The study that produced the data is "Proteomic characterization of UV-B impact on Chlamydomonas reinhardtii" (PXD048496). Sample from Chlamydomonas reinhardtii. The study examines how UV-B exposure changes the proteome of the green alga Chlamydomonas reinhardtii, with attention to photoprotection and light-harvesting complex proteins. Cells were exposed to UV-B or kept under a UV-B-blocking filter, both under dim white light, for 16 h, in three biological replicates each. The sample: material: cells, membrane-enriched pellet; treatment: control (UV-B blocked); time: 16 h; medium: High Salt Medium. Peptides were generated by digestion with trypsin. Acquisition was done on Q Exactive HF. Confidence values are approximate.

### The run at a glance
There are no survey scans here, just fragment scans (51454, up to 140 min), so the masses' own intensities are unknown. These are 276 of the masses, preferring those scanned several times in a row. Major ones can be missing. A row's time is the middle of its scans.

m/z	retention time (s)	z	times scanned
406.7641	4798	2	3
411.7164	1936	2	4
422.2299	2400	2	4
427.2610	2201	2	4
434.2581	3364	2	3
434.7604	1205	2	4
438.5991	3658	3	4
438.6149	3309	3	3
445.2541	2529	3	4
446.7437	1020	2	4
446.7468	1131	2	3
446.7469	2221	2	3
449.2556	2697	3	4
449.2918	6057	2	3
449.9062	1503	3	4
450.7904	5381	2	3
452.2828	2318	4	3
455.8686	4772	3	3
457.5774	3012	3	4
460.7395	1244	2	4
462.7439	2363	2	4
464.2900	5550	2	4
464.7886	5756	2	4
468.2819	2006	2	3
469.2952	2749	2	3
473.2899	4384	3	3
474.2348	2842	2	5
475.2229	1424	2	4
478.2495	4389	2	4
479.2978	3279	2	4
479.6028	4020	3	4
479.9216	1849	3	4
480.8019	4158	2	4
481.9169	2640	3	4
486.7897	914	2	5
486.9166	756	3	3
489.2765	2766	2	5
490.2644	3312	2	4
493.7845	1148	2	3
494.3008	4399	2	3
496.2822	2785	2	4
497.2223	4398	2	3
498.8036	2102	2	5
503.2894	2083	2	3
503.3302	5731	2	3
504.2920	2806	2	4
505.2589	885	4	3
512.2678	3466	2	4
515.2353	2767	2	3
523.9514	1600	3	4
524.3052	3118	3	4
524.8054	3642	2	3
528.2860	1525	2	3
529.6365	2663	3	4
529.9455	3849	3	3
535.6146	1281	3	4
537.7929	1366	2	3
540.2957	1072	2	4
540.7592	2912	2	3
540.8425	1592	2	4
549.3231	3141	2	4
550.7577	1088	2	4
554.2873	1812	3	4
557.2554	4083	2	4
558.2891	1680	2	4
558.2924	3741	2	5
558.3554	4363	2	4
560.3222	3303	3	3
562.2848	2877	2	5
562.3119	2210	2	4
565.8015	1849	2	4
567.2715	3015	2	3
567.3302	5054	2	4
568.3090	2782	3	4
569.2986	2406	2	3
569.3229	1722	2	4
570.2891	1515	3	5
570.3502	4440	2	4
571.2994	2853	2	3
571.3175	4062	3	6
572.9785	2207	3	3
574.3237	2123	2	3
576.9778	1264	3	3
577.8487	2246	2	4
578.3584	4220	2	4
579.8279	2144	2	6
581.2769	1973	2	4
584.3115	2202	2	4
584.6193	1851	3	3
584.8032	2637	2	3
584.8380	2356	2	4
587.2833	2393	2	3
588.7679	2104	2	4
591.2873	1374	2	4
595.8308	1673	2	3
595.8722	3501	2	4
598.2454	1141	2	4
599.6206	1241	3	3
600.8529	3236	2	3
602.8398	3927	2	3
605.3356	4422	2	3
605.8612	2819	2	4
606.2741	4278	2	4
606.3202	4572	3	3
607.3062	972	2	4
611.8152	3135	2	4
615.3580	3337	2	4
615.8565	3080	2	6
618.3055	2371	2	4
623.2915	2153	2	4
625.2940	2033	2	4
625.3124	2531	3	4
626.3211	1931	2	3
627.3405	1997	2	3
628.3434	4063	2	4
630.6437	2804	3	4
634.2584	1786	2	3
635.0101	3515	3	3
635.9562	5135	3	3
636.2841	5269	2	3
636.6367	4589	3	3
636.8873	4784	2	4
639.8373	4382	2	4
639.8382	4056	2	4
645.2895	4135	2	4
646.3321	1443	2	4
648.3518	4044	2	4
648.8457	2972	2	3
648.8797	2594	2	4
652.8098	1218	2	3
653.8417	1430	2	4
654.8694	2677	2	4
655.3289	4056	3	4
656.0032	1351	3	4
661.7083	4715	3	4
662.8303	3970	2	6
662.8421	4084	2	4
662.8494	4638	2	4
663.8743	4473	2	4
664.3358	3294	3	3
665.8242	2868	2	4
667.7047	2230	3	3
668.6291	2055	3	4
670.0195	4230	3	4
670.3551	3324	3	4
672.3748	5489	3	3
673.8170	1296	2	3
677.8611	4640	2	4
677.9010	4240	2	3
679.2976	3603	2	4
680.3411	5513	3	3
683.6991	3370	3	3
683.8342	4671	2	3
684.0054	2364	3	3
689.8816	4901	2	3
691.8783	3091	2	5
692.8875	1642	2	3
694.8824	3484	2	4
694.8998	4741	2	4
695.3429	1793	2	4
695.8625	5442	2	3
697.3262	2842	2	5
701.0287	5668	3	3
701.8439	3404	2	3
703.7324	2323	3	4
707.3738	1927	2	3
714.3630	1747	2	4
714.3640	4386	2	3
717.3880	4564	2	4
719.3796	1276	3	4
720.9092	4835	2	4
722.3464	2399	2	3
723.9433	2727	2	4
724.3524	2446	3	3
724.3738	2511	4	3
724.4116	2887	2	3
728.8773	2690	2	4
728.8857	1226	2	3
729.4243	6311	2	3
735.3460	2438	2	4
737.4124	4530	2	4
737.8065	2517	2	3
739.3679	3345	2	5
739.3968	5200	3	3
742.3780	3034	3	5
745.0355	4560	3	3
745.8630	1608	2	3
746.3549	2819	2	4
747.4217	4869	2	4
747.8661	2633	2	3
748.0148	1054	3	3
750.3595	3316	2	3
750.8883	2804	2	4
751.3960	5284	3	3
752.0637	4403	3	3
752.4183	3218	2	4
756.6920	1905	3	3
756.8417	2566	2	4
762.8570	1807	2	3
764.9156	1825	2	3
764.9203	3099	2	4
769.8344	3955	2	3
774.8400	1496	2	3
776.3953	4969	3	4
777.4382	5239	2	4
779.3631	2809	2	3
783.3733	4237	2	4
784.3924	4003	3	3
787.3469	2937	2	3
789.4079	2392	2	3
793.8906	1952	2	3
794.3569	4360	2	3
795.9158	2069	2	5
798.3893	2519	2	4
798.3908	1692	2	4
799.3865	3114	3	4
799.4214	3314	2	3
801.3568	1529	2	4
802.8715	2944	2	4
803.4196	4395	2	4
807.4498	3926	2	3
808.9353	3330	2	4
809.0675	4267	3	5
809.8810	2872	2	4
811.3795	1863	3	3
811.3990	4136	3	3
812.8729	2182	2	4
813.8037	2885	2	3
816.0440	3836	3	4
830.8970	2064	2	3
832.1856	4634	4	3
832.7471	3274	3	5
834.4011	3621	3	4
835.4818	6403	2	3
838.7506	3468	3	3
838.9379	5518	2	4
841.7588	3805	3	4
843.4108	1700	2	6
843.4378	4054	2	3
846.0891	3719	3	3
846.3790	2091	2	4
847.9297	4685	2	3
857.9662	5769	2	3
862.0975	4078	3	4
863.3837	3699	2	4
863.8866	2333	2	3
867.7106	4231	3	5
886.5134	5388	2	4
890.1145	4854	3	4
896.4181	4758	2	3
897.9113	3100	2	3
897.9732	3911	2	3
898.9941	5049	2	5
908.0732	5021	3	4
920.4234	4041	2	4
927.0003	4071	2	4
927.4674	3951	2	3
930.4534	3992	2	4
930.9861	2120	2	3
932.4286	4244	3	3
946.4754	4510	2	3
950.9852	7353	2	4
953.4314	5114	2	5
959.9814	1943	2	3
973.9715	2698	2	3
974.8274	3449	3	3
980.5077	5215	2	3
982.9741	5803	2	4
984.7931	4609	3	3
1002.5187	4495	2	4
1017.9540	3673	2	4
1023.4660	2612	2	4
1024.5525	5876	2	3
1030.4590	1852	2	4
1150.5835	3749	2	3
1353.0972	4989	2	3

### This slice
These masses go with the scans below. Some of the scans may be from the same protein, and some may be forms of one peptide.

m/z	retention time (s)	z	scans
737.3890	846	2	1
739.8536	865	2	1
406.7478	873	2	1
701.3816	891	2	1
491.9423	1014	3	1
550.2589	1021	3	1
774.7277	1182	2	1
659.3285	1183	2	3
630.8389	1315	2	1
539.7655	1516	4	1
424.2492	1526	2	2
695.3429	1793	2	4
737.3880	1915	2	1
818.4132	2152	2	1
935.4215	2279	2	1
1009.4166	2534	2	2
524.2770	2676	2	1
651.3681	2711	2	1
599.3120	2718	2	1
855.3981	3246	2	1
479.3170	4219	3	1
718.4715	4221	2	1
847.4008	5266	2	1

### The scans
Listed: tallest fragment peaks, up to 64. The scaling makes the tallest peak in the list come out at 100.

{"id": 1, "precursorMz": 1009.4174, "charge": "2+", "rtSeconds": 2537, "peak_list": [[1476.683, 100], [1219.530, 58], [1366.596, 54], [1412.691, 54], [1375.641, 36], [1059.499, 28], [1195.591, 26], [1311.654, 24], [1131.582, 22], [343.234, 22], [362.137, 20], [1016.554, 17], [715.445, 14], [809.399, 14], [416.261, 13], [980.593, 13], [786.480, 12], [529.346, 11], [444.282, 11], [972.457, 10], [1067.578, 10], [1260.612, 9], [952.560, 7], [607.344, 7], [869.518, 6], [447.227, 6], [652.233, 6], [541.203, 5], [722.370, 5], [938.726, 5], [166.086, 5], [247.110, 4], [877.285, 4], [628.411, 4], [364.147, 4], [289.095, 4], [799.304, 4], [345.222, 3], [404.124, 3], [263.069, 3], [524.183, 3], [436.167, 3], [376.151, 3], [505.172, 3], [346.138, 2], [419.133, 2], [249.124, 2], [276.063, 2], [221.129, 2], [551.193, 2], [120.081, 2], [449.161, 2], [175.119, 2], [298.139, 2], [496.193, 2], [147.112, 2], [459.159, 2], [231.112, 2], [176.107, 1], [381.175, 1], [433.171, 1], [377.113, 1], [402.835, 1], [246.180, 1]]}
Assignments: 147.112 is y1 +K | 246.180 is y2 +V | 343.234 is y3 +P | 444.282 is y4 +T | 607.344 is y5 +Y | 722.370 is y6 +D | 809.399 is y7 +S | 972.457 is y8 +Y | 1059.499 is y9 +S | 1219.530 is y10 +C(+57.02) | 1366.596 is y11 +F | 249.124 is b2 +FT | 364.147 is b3 +D | 524.183 is b4 +C(+57.02) | 652.233 is b5 +Q | 799.304 is b6 +F | 231.112 is b2-H2O | 346.138 is b3-H2O | 221.129 is a2 | 377.113 is int(TDC(+57.02)) | 404.124 is int(DC(+57.02)Q) | 436.167 is int(C(+57.02)QF) | 505.172 is int(TDC(+57.02)Q) | 551.193 is int(DC(+57.02)QF) | 120.081 is immonium F
Putative peptide: FTDC(+57.02)QFC(+57.02)SYSDYTPVK (prob. 99%)

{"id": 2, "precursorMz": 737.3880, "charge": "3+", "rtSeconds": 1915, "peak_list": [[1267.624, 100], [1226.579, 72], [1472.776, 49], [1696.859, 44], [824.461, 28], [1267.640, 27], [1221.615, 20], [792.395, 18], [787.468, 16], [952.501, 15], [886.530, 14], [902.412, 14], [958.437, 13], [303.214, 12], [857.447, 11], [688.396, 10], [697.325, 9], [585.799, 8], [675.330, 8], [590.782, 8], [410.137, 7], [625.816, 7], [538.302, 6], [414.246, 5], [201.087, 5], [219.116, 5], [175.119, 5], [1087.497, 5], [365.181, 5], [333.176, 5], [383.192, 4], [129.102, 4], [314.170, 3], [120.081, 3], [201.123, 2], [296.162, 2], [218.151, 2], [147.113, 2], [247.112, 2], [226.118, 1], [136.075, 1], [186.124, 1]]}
Assignments: 175.119 is y1 +R | 303.214 is y2 +K | 585.799 is y11 2+ | 1267.640 is y12 +P | 792.395 is y15 2+ +NTT | 1696.859 is y16 +L | 201.087 is b2 +EA | 314.170 is b3 +L | 625.816 is y12-NH3 2+ | 296.162 is b3-H2O | 383.192 is b4-H2O | 824.461 is b8-H2O
Putative peptide: EALSILNTTPHGLSSAEADKR (prob. 90%)

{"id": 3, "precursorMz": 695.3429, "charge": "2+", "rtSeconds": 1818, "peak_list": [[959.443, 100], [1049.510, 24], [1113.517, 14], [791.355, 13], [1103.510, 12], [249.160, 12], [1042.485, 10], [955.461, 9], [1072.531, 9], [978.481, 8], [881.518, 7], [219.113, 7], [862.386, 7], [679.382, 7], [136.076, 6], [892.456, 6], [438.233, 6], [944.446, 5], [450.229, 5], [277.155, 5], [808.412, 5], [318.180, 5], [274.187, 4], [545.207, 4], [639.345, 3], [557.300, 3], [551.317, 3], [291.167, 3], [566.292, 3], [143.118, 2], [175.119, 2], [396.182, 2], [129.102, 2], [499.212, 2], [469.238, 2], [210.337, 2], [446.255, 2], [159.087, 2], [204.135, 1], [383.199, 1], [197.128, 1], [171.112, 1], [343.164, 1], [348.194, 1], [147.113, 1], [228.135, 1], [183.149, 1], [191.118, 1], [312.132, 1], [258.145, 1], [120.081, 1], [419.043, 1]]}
Assignments: 147.113 is y1 +K | 204.135 is y2 +G | 291.167 is y3 +S | 438.233 is y4 +F | 551.317 is y5 +I | 679.382 is y7 +GA | 808.412 is y8 +E | 955.461 is y9 +M(+15.99) | 1042.485 is y10 +S | 1113.517 is y11 +A | 277.155 is b2 +YL | 348.194 is b3 +A | 129.102 is y1-H2O | 249.160 is a2 | 120.081 is immonium F | 136.076 is immonium Y
Putative peptide: YLASM(+15.99)EGAIFSGK (prob. 99%)

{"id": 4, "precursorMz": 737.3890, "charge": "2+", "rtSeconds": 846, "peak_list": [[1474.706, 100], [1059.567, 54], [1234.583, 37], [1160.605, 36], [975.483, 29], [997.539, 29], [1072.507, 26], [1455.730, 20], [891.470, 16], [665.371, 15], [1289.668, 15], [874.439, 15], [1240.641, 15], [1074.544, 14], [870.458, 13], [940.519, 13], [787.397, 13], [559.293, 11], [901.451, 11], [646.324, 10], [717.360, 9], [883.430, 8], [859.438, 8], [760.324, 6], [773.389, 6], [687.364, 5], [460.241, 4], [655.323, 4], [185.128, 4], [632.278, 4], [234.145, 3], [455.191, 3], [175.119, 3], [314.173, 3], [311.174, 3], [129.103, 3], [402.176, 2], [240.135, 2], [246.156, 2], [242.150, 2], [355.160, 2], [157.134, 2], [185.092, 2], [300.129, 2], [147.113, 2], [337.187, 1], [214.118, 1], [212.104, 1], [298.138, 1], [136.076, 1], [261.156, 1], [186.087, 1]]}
Assignments: 147.113 is y1 +K | 234.145 is y2 +S | 460.241 is y4 +PE | 940.519 is y8 | 997.539 is y9 +G | 1160.605 is y10 +Y | 1289.668 is y11 +E | 185.128 is b2 +LA | 314.173 is b3 +E | 901.451 is b8 | 1240.641 is b11 +LPE | 129.103 is y1-H2O | 883.430 is b8-H2O | 655.323 is b12-H2O 2+ | 157.134 is a2 | 136.076 is immonium Y
Putative peptide: LAEYGPNRLPESK (prob. 99%)
Probably mixed in: LQC(+57.02)VTSAVAENQR, charge 2, m/z 738.37; its peaks: 175.119 is y1 | 242.150 is b2 | 859.438 is b8 | 874.439 is y8 | 975.483 is y9 | 1234.583 is y11

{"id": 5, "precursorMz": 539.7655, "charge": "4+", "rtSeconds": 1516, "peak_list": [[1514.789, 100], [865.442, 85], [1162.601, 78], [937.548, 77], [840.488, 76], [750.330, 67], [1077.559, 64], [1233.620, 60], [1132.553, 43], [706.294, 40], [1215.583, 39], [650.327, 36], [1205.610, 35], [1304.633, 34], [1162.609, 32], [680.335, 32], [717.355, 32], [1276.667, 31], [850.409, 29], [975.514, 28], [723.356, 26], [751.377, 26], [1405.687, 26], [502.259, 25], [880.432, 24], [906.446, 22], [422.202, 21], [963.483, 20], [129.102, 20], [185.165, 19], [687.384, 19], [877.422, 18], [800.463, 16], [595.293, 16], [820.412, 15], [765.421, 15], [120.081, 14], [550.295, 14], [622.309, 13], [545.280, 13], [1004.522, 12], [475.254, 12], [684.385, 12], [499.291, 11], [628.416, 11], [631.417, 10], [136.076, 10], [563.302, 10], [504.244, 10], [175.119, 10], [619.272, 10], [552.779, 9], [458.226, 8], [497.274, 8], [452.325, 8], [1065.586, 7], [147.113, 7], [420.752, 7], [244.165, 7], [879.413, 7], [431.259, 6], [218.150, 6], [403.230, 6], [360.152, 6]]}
Assignments: 147.113 is y1 +K | 218.150 is y2 +A | 475.254 is y4 +QE | 622.309 is y5 +F | 723.356 is y6 +T | 502.259 is b8 2+ | 1132.553 is b9 +E | 1233.620 is b10 +T | 1304.633 is b11 +A | 717.355 is b12 2+ +E | 129.102 is y1-H2O | 458.226 is y4-NH3 | 504.244 is y9-NH3 2+ | 1215.583 is b10-H2O | 1205.610 is a10 | 120.081 is immonium F | 136.076 is immonium Y
Putative peptide: RDYPRPAFETAETFQEAK (prob. 99%)

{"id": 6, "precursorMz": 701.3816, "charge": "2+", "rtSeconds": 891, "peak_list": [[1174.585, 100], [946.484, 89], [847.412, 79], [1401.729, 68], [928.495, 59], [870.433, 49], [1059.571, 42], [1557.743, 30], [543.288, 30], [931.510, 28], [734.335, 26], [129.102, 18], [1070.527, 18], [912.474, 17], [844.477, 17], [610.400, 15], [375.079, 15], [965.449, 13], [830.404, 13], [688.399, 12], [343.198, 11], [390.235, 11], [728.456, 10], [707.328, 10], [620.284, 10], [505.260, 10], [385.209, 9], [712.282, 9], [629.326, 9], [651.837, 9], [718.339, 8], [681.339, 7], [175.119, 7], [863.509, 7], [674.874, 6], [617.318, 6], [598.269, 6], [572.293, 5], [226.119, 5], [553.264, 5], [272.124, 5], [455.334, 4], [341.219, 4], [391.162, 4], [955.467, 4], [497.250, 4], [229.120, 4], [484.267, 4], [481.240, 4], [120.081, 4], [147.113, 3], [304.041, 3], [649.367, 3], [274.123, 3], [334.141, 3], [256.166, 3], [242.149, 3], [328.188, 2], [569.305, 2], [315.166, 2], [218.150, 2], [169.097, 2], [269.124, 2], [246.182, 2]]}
Assignments: 147.113 is y1 +K | 246.182 is y2 +V | 390.235 is y4 +GS | 505.260 is y5 +D | 620.284 is y6 +D | 734.335 is y7 +N | 847.412 is y8 +L | 946.484 is y9 +V | 1059.571 is y10 +I | 1174.585 is y11 +D | 651.837 is y12 2+ +K | 343.198 is b3 +VKD | 129.102 is y1-H2O | 830.404 is y8-NH3 | 229.120 is int(DI) | 328.188 is int(DIV)
Putative peptide: VKDIVLNDDGSVK (prob. 99%)

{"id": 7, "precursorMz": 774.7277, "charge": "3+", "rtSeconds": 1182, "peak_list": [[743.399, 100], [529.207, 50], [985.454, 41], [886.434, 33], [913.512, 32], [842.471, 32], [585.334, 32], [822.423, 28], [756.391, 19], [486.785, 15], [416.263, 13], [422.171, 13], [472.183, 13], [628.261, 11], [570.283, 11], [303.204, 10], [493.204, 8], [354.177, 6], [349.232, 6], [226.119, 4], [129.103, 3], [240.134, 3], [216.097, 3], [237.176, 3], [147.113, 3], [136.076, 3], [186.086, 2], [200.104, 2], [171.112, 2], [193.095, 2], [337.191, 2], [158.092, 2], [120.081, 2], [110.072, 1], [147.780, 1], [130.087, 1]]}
Assignments: 147.113 is y1 +K | 585.334 is y6 | 743.399 is y8 +GT | 842.471 is y9 +V | 913.512 is y10 +A | 186.086 is b3 +GAG | 570.283 is b7 | 985.454 is b11 | 129.103 is y1-H2O | 130.087 is y1-NH3 | 158.092 is a3 | 171.112 is int(AV) | 200.104 is int(QA) | 226.119 is int(APG) | 240.134 is int(PAA) | 354.177 is int(QAPG)
Putative peptide: GAGEALASEQAPGAGAAAVGTPAAAQK (prob. 90%)

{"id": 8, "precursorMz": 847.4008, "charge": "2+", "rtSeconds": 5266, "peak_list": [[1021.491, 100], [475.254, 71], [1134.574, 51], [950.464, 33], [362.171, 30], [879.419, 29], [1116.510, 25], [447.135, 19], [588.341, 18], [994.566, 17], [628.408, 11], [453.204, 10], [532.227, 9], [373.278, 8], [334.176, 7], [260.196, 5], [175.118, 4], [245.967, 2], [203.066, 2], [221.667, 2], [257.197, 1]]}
Assignments: 175.118 is y1 +R | 879.419 is y7 | 950.464 is y8 +A | 1021.491 is y9 +A | 1134.574 is y10 +I | 203.066 is b2 +SD | 447.135 is b4 +ED
Putative peptide: SDEDIIAATMTELER (prob. 99%)

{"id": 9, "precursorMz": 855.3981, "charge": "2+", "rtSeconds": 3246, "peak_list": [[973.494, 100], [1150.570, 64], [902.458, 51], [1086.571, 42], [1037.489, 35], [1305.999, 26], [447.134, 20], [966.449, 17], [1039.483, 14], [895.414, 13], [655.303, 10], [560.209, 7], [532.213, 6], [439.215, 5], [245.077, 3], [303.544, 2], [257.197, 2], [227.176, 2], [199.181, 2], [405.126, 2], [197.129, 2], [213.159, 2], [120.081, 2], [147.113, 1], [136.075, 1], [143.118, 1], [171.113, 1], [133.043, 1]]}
Against scan 8, this peptide measures about 15.99 Da heavier. Recurring here: scan 8's b4. Shifted by that mass: scan 8's y7 to 895.414, y8 to 966.449, y9 to 1037.489, y10 to 1150.570.
Assignments: 895.414 is y7 | 966.449 is y8 +A | 1037.489 is y9 +A | 1150.570 is y10 +I | 447.134 is b4 | 560.209 is b5 +I | 902.458 is y8-CH4SO | 973.494 is y9-CH4SO | 1086.571 is y10-CH4SO
Putative peptide: SDEDIIAATM(+15.99)TELER (prob. 90%)

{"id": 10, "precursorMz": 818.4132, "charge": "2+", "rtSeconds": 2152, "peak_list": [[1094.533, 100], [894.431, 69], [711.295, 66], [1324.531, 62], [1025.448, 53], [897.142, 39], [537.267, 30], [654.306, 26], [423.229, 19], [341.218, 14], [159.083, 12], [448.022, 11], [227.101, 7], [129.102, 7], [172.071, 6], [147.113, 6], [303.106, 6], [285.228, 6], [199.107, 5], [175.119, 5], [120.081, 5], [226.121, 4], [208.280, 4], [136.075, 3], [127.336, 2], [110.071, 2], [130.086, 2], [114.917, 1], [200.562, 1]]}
Assignments: 147.113 is y1 +K | 423.229 is y3 +FE | 537.267 is y4 +N | 894.431 is y7 +EEV | 1094.533 is y9 +SI | 129.102 is y1-H2O | 130.086 is y1-NH3 | 172.071 is int(NG) | 120.081 is immonium F
Putative peptide: VAVNGTSIEEVNFEK (prob. 90%)

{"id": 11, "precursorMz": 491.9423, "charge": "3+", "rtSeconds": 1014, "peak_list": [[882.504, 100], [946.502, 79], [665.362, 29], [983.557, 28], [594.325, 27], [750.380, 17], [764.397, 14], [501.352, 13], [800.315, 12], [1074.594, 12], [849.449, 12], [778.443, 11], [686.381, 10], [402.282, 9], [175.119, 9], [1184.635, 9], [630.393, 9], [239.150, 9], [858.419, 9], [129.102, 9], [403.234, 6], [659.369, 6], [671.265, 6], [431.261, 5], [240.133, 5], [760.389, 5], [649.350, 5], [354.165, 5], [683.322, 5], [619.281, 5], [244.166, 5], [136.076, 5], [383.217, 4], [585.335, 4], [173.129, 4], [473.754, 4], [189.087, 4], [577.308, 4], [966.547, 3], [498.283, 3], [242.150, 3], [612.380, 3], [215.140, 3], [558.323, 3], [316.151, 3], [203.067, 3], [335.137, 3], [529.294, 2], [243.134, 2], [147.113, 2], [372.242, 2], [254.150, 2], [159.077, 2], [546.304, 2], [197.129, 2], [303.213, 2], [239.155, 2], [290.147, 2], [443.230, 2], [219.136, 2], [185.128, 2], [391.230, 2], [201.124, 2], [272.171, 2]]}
Assignments: 175.119 is y1 +R | 290.147 is y2 +D | 403.234 is y3 +L | 750.380 is y6 +TM(+15.99)V | 849.449 is y7 +V | 946.502 is y8 +P | 473.754 is y8 2+ | 1074.594 is y9 +K | 159.077 is b2 +AS | 585.335 is y5-CH4SO | 686.381 is y6-CH4SO | 882.504 is y8-CH4SO | 529.294 is y9-NH3 2+ | 1184.635 is y10-H2O | 254.150 is b3-H2O | 244.166 is a3
Putative peptide: ASIQKPVTM(+15.99)VLDR (prob. 99%)

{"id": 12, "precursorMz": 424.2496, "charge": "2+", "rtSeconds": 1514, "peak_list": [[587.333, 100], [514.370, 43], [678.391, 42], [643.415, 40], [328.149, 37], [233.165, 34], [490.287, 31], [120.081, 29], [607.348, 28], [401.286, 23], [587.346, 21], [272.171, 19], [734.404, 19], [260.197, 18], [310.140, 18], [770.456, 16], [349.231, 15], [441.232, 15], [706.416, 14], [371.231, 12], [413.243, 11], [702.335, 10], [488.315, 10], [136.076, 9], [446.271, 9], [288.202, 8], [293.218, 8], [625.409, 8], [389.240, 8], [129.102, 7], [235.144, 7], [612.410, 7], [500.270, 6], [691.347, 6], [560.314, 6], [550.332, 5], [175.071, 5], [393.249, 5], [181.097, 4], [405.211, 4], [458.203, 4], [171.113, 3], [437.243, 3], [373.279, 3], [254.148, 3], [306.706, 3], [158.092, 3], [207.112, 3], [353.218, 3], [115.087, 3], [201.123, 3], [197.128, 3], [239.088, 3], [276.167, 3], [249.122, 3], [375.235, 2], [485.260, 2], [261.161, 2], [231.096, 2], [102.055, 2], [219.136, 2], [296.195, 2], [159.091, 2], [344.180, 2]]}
Assignments: 260.197 is y2 +IK | 389.240 is y3 +E | 490.287 is y4 +T | 587.346 is y5 +P | 734.404 is y6 +F | 261.161 is b2 +LF | 129.102 is y1-H2O | 371.231 is y3-H2O | 233.165 is a2 | 310.140 is int(PTE-H2O) | 328.149 is int(PTE) | 344.180 is int(TEI) | 441.232 is int(PTEI) | 102.055 is immonium E | 120.081 is immonium F
Putative peptide: LFPTEIK (prob. 98%)

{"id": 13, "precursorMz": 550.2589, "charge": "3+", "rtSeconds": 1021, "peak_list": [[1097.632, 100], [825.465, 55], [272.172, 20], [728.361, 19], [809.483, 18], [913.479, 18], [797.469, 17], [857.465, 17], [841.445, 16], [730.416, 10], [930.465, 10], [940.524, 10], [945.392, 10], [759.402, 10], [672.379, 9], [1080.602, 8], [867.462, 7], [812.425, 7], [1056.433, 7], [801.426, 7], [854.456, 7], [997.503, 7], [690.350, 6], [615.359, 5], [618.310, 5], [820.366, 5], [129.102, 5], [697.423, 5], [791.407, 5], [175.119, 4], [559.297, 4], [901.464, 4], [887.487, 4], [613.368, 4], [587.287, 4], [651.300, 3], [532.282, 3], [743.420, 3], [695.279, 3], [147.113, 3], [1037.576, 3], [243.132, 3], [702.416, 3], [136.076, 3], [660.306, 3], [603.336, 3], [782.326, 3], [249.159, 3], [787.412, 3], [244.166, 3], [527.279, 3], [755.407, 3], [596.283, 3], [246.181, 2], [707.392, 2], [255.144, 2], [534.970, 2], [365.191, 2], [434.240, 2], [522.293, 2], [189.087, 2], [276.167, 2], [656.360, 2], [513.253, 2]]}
Assignments: 147.113 is y1 +K | 246.181 is y2 +V | 730.416 is y7 | 867.462 is y8 +H | 434.240 is y8 2+ | 660.306 is y11 2+ +EYC(+57.02) | 129.102 is y1-H2O | 656.360 is y6-NH3 | 651.300 is y11-H2O 2+ | 189.087 is a2 | 136.076 is immonium Y
Putative peptide: DTIEYC(+57.02)HGQGIEVK (prob. 90%)

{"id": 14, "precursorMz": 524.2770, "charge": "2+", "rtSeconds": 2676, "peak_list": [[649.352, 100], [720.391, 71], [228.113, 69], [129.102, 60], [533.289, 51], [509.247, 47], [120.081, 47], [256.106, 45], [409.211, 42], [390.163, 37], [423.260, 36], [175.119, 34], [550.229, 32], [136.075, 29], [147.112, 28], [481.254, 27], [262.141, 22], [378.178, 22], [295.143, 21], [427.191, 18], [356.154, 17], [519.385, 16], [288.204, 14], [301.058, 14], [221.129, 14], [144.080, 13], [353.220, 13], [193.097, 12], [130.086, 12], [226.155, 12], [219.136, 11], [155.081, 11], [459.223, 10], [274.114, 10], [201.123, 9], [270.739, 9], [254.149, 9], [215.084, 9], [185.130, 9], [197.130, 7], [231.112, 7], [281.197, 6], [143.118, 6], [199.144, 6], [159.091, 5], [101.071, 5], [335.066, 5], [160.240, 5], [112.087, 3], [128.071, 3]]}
Assignments: 147.112 is y1 +K | 262.141 is y2 +D | 409.211 is y3 +F | 128.071 is b1 +(+27.99)-V | 356.154 is b3 +NN | 427.191 is b4 +A | 129.102 is y1-H2O | 130.086 is y1-NH3 | 120.081 is immonium F
Putative peptide: (+27.99)-VNNAVLFDK (prob. 90%)

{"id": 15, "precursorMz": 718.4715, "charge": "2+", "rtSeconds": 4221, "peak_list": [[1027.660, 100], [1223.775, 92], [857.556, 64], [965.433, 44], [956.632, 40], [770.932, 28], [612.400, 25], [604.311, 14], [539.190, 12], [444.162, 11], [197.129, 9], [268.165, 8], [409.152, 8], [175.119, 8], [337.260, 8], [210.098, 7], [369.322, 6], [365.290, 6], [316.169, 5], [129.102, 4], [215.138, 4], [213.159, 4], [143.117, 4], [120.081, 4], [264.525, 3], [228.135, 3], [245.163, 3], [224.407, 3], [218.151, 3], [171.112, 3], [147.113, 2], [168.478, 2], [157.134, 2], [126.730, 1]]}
Assignments: 175.119 is y1 +R | 857.556 is y7 | 956.632 is y8 +V | 1027.660 is y9 +A | 1223.775 is y11 +PV | 612.400 is y11 2+ | 213.159 is b2 +LV | 143.117 is int(VA-CO) | 171.112 is int(VA) | 197.129 is int(VP) | 215.138 is int(TL) | 228.135 is int(LN) | 268.165 is int(PVA)
Putative peptide: LVPVAVTLNLLKR (prob. 90%)

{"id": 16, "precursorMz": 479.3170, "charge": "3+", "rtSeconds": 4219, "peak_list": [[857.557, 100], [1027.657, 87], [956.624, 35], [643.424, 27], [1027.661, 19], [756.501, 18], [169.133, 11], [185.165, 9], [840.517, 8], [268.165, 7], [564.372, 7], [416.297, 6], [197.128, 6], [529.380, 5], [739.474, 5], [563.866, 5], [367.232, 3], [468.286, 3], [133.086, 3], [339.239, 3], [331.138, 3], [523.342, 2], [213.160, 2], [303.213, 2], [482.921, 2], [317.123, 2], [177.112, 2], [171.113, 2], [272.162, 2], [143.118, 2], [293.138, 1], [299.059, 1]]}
The same neutral mass as scan 15, in a different charge state and at about the same time. The peaks in common include scan 15's b2, y7, y8 and y9.
Assignments: 303.213 is y2 +KR | 416.297 is y3 +L | 529.380 is y4 +L | 643.424 is y5 +N | 756.501 is y6 +L | 857.557 is y7 +T | 956.624 is y8 +V | 1027.661 is y9 +A | 563.866 is y10 2+ +V | 213.160 is b2 +LV | 739.474 is y6-NH3 | 185.165 is a2 | 143.118 is int(VA-CO) | 169.133 is int(VP-CO) | 171.113 is int(VA) | 197.128 is int(VP) | 268.165 is int(PVA) | 272.162 is int(AVT) | 367.232 is int(VPVA) | 564.372 is y10 2+ isotope
Putative peptide: LVPVAVTLNLLKR (prob. 99%)

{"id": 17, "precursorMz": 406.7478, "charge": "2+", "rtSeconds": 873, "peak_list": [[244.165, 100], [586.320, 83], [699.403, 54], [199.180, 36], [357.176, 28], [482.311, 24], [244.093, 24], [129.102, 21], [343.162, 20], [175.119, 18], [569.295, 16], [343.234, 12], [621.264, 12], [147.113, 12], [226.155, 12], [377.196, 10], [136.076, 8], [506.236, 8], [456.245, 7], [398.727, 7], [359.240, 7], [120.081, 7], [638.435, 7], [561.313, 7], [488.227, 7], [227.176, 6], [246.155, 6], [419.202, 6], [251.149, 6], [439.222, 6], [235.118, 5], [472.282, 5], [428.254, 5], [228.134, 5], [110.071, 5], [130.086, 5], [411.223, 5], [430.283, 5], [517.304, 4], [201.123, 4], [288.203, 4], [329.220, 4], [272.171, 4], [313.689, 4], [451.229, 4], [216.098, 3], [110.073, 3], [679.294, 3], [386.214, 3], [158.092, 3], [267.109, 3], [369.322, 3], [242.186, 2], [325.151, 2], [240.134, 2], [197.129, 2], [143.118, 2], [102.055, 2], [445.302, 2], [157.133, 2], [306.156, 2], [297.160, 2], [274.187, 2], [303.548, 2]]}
Assignments: 147.113 is y1 +K | 244.165 is y2 +P | 343.234 is y3 +V | 586.320 is y5 +NE | 699.403 is y6 +L | 227.176 is b2 +LL | 129.102 is y1-H2O | 130.086 is y1-NH3 | 226.155 is y2-H2O | 569.295 is y5-NH3 | 199.180 is a2 | 197.129 is int(VP) | 216.098 is int(NE-CO) | 228.134 is int(LN) | 244.093 is int(NE) | 325.151 is int(NEV-H2O) | 343.162 is int(NEV) | 357.176 is int(LNE) | 456.245 is int(LNEV) | 102.055 is immonium E
Putative peptide: LLNEVPK (prob. 99%)

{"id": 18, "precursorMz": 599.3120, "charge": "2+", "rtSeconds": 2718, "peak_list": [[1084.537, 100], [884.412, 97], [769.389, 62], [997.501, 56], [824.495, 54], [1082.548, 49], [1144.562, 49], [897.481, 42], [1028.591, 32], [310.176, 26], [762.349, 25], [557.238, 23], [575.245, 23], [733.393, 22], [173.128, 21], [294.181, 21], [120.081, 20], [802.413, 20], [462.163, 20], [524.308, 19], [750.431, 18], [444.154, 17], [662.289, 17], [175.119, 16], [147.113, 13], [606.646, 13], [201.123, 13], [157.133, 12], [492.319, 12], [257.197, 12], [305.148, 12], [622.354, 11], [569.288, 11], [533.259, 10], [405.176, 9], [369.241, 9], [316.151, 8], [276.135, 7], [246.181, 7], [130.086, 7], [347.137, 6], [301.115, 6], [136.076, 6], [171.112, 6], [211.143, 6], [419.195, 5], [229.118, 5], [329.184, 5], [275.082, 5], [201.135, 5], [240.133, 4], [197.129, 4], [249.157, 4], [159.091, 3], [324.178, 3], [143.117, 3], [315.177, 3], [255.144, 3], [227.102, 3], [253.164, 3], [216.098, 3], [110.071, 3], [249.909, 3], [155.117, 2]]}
Assignments: 147.113 is y1 +K | 310.176 is y2 +Y | 524.308 is y4 +TI | 769.389 is y6 +MN | 884.412 is y7 +D | 997.501 is y8 +I | 1084.537 is y9 +S | 201.123 is b2 +LS | 130.086 is y1-NH3 | 173.128 is a2 | 316.151 is int(SID) | 329.184 is int(NTI) | 347.137 is int(MNT) | 462.163 is int(DMNT) | 136.076 is immonium Y
Putative peptide: LSIDMNTIYK (prob. 99%)

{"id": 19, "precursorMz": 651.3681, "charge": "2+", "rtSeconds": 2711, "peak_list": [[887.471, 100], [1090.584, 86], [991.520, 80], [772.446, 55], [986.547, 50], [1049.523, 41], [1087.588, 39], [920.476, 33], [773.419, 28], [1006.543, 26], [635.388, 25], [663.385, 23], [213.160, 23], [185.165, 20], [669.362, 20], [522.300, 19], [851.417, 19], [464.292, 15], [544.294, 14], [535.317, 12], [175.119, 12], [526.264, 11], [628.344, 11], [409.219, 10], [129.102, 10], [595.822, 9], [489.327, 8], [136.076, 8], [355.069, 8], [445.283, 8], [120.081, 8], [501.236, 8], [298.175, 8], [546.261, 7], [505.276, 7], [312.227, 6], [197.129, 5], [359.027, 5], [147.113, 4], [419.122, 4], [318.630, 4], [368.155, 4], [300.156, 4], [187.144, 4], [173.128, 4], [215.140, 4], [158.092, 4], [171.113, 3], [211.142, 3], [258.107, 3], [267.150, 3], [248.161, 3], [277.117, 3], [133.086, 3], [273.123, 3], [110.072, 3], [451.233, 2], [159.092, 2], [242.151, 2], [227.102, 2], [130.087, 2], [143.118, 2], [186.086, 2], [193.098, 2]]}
Assignments: 175.119 is y1 +R | 409.219 is y3 +FS | 522.300 is y4 +L | 635.388 is y5 +L | 772.446 is y6 +H | 887.471 is y7 +D | 986.547 is y8 +V | 1087.588 is y9 +T | 544.294 is y9 2+ | 215.140 is b2 +LT | 158.092 is y1-NH3 | 505.276 is y4-NH3 | 197.129 is b2-H2O | 298.175 is b3-H2O | 187.144 is a2 | 110.072 is immonium H | 120.081 is immonium F
Putative peptide: LTTVDHLLFSR (prob. 90%)
Probably mixed in: VLVAEQGAAGLFK, charge 2, m/z 651.87; its peaks: 147.113 is y1 | 213.160 is b2 | 312.227 is b3 | 663.385 is y7 | 920.476 is y9 | 991.520 is y10 | 1090.584 is y11

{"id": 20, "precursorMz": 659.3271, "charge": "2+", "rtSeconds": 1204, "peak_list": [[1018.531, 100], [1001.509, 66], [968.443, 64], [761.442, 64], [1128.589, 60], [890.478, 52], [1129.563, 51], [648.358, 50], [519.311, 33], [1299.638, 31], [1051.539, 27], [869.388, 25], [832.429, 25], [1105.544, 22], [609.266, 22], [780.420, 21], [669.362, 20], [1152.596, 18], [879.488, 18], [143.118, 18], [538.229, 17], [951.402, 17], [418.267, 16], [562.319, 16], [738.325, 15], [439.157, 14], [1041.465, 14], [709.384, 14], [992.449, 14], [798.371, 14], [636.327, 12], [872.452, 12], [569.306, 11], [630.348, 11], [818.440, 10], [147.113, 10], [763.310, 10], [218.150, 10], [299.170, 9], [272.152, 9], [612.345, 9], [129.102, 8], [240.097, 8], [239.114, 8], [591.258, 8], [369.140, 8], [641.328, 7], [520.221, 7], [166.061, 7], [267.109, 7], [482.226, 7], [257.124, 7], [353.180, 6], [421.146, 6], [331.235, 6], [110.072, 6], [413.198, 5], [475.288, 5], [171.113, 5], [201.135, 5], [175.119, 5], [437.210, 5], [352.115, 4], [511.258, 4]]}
Assignments: 147.113 is y1 +K | 331.235 is y3 +AI | 418.267 is y4 +S | 475.288 is y5 +G | 562.319 is y6 +S | 709.384 is y7 +F | 780.420 is y8 +A | 879.488 is y9 +V | 1051.539 is y11 +GD | 1152.596 is y12 +T | 166.061 is b1 +(+27.99)-H | 267.109 is b2 +T | 439.157 is b4 +GD | 538.229 is b5 +V | 609.266 is b6 +A | 129.102 is y1-H2O | 421.146 is b4-H2O | 520.221 is b5-H2O | 591.258 is b6-H2O | 738.325 is b7-H2O | 239.114 is a2 | 110.072 is immonium H
Putative peptide: (+27.99)-HTGDVAFSGSAIK (prob. 90%)

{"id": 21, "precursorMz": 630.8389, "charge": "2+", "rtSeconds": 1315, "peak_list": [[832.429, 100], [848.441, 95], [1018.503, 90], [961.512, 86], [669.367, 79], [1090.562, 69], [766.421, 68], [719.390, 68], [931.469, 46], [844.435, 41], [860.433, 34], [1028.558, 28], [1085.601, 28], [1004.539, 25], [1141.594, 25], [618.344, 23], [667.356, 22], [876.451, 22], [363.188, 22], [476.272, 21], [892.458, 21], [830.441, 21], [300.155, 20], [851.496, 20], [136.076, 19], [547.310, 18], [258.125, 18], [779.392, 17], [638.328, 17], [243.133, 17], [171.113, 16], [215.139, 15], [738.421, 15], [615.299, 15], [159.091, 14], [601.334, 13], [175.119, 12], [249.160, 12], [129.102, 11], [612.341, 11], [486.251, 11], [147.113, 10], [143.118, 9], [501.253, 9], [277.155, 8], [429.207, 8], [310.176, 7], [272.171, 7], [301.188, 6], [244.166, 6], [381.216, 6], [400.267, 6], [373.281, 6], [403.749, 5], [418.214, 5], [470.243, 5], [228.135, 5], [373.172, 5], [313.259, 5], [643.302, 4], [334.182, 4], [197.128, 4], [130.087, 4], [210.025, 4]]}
Assignments: 147.113 is y1 +K | 363.188 is y3 +SE | 476.272 is y4 +L | 547.310 is y5 +A | 618.344 is y6 +A | 719.390 is y7 +T | 848.441 is y8 +E | 961.512 is y9 +L | 1090.562 is y10 +E | 171.113 is b2 +VA | 300.155 is b3 +E | 129.102 is y1-H2O | 130.087 is y1-NH3 | 143.118 is a2 | 373.172 is int(ETAA)
Putative peptide: VAELETAALSEK (prob. 99%)

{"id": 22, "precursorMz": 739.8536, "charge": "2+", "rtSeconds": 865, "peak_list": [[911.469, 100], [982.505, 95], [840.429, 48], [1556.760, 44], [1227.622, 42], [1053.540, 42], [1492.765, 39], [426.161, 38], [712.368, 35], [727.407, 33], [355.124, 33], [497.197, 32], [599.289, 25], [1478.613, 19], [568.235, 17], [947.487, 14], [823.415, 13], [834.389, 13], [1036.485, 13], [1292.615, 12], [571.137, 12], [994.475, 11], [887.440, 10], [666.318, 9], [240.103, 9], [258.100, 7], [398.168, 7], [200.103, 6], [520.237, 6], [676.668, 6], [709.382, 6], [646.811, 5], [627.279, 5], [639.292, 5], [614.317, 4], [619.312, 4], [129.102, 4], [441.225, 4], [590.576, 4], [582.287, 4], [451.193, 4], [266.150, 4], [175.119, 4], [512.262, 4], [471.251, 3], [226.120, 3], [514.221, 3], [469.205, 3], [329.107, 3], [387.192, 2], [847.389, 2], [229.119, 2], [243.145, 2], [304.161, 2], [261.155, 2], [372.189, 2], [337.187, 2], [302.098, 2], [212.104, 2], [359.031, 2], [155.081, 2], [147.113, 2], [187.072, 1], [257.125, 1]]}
Assignments: 175.119 is y1 +R | 304.161 is y2 +E | 441.225 is y3 +H | 512.262 is y4 +A | 599.289 is y5 +S | 712.368 is y6 +L | 840.429 is y7 +Q | 911.469 is y8 +A | 982.505 is y9 +A | 1053.540 is y10 +A | 355.124 is b3 +(-17.03)-QQD | 426.161 is b4 +A | 497.197 is b5 +A | 568.235 is b6 +A | 212.104 is a2 | 398.168 is a4 | 469.205 is a5 | 187.072 is int(DA) | 200.103 is int(AQ)
Putative peptide: (-17.03)-QQDAAAAQLSAHER (prob. 99%)

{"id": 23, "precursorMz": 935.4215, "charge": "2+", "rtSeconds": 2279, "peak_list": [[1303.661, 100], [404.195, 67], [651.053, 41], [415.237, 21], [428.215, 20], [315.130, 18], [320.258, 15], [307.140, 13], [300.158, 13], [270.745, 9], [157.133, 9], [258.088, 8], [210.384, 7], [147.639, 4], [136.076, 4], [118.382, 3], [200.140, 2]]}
Assignments: 307.140 is y2 +C(+57.02)K | 404.195 is y3 +P | 300.158 is b3 +ALD | 428.215 is b4 +Q | 157.133 is a2 | 315.130 is int(DQA)
Putative peptide: ALDQAEQFESSIM(+15.99)PC(+57.02)K (prob. 90%)

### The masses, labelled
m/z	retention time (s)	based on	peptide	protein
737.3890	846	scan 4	LAEYGPNRLPESK	PMA2
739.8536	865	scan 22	(-17.03)-QQDAAAAQLSAHER	Uncharacterized protein (A0A2K3DH93)
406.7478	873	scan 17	LLNEVPK	40S ribosomal protein S25 (A8IZ36)
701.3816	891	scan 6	VKDIVLNDDGSVK	PDS
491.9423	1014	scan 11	ASIQKPVTM(+15.99)VLDR	PMA2
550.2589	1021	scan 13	DTIEYC(+57.02)HGQGIEVK	PMA2
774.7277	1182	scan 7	GAGEALASEQAPGAGAAAVGTPAAAQK	Uncharacterized protein (A0A2K3DH93)
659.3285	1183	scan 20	(+27.99)-HTGDVAFSGSAIK	PMA2
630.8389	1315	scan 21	VAELETAALSEK	Uncharacterized protein (A0A2K3DH93)
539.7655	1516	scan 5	RDYPRPAFETAETFQEAK	PDS
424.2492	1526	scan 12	LFPTEIK	PDS
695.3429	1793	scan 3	YLASM(+15.99)EGAIFSGK	PDS
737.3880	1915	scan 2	EALSILNTTPHGLSSAEADKR	PMA2
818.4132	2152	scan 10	VAVNGTSIEEVNFEK	PMA2
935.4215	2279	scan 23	ALDQAEQFESSIM(+15.99)PC(+57.02)K	adenylate kinase (A0A2K3E6L7)
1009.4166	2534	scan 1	FTDC(+57.02)QFC(+57.02)SYSDYTPVK	PMA2
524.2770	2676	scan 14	(+27.99)-VNNAVLFDK	40S ribosomal protein S25 (A8IZ36)
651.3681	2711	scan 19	LTTVDHLLFSR	PDS
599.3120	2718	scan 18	LSIDMNTIYK	PMA2
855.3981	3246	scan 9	SDEDIIAATM(+15.99)TELER	PDS
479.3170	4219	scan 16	LVPVAVTLNLLKR	adenylate kinase (A0A2K3E6L7)
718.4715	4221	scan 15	LVPVAVTLNLLKR	adenylate kinase (A0A2K3E6L7)
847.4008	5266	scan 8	SDEDIIAATMTELER	PDS

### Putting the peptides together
- Scans 1, 2, 4, 10, 11, 13, 18 and 20: 8 peptides of Plasma membrane ATPase (PMA2, Q93Z22). These scans cover residues 9-23, 28-61, 203-215, 357-366, 511-524, 896-911 and 1010-1022 of its 1081 residues.
- Scans 3, 5, 6, 8, 9, 12 and 19: 6 peptides of Phytoene dehydrogenase (PDS, Q6J213). These scans cover residues 41-58, 310-322, 382-392, 431-452 and 504-516 of its 564 residues.
- Scans 7, 21 and 22: 3 peptides of Uncharacterized protein (CHLRE_08g370601v5, A0A2K3DH93). These scans cover residues 38-64, 518-531 and 540-551 of its 858 residues.
- Scans 14 and 17: 2 peptides of 40S ribosomal protein S25 (CHLRE_08g382500v5, A8IZ36). These scans cover residues 36-44 and 50-56 of its 107 residues.
- Scans 15, 16 and 23: 2 peptides of adenylate kinase (CHLRE_01g029750v5, A0A2K3E6L7). These scans cover residues 119-131 and 588-603 of its 1747 residues.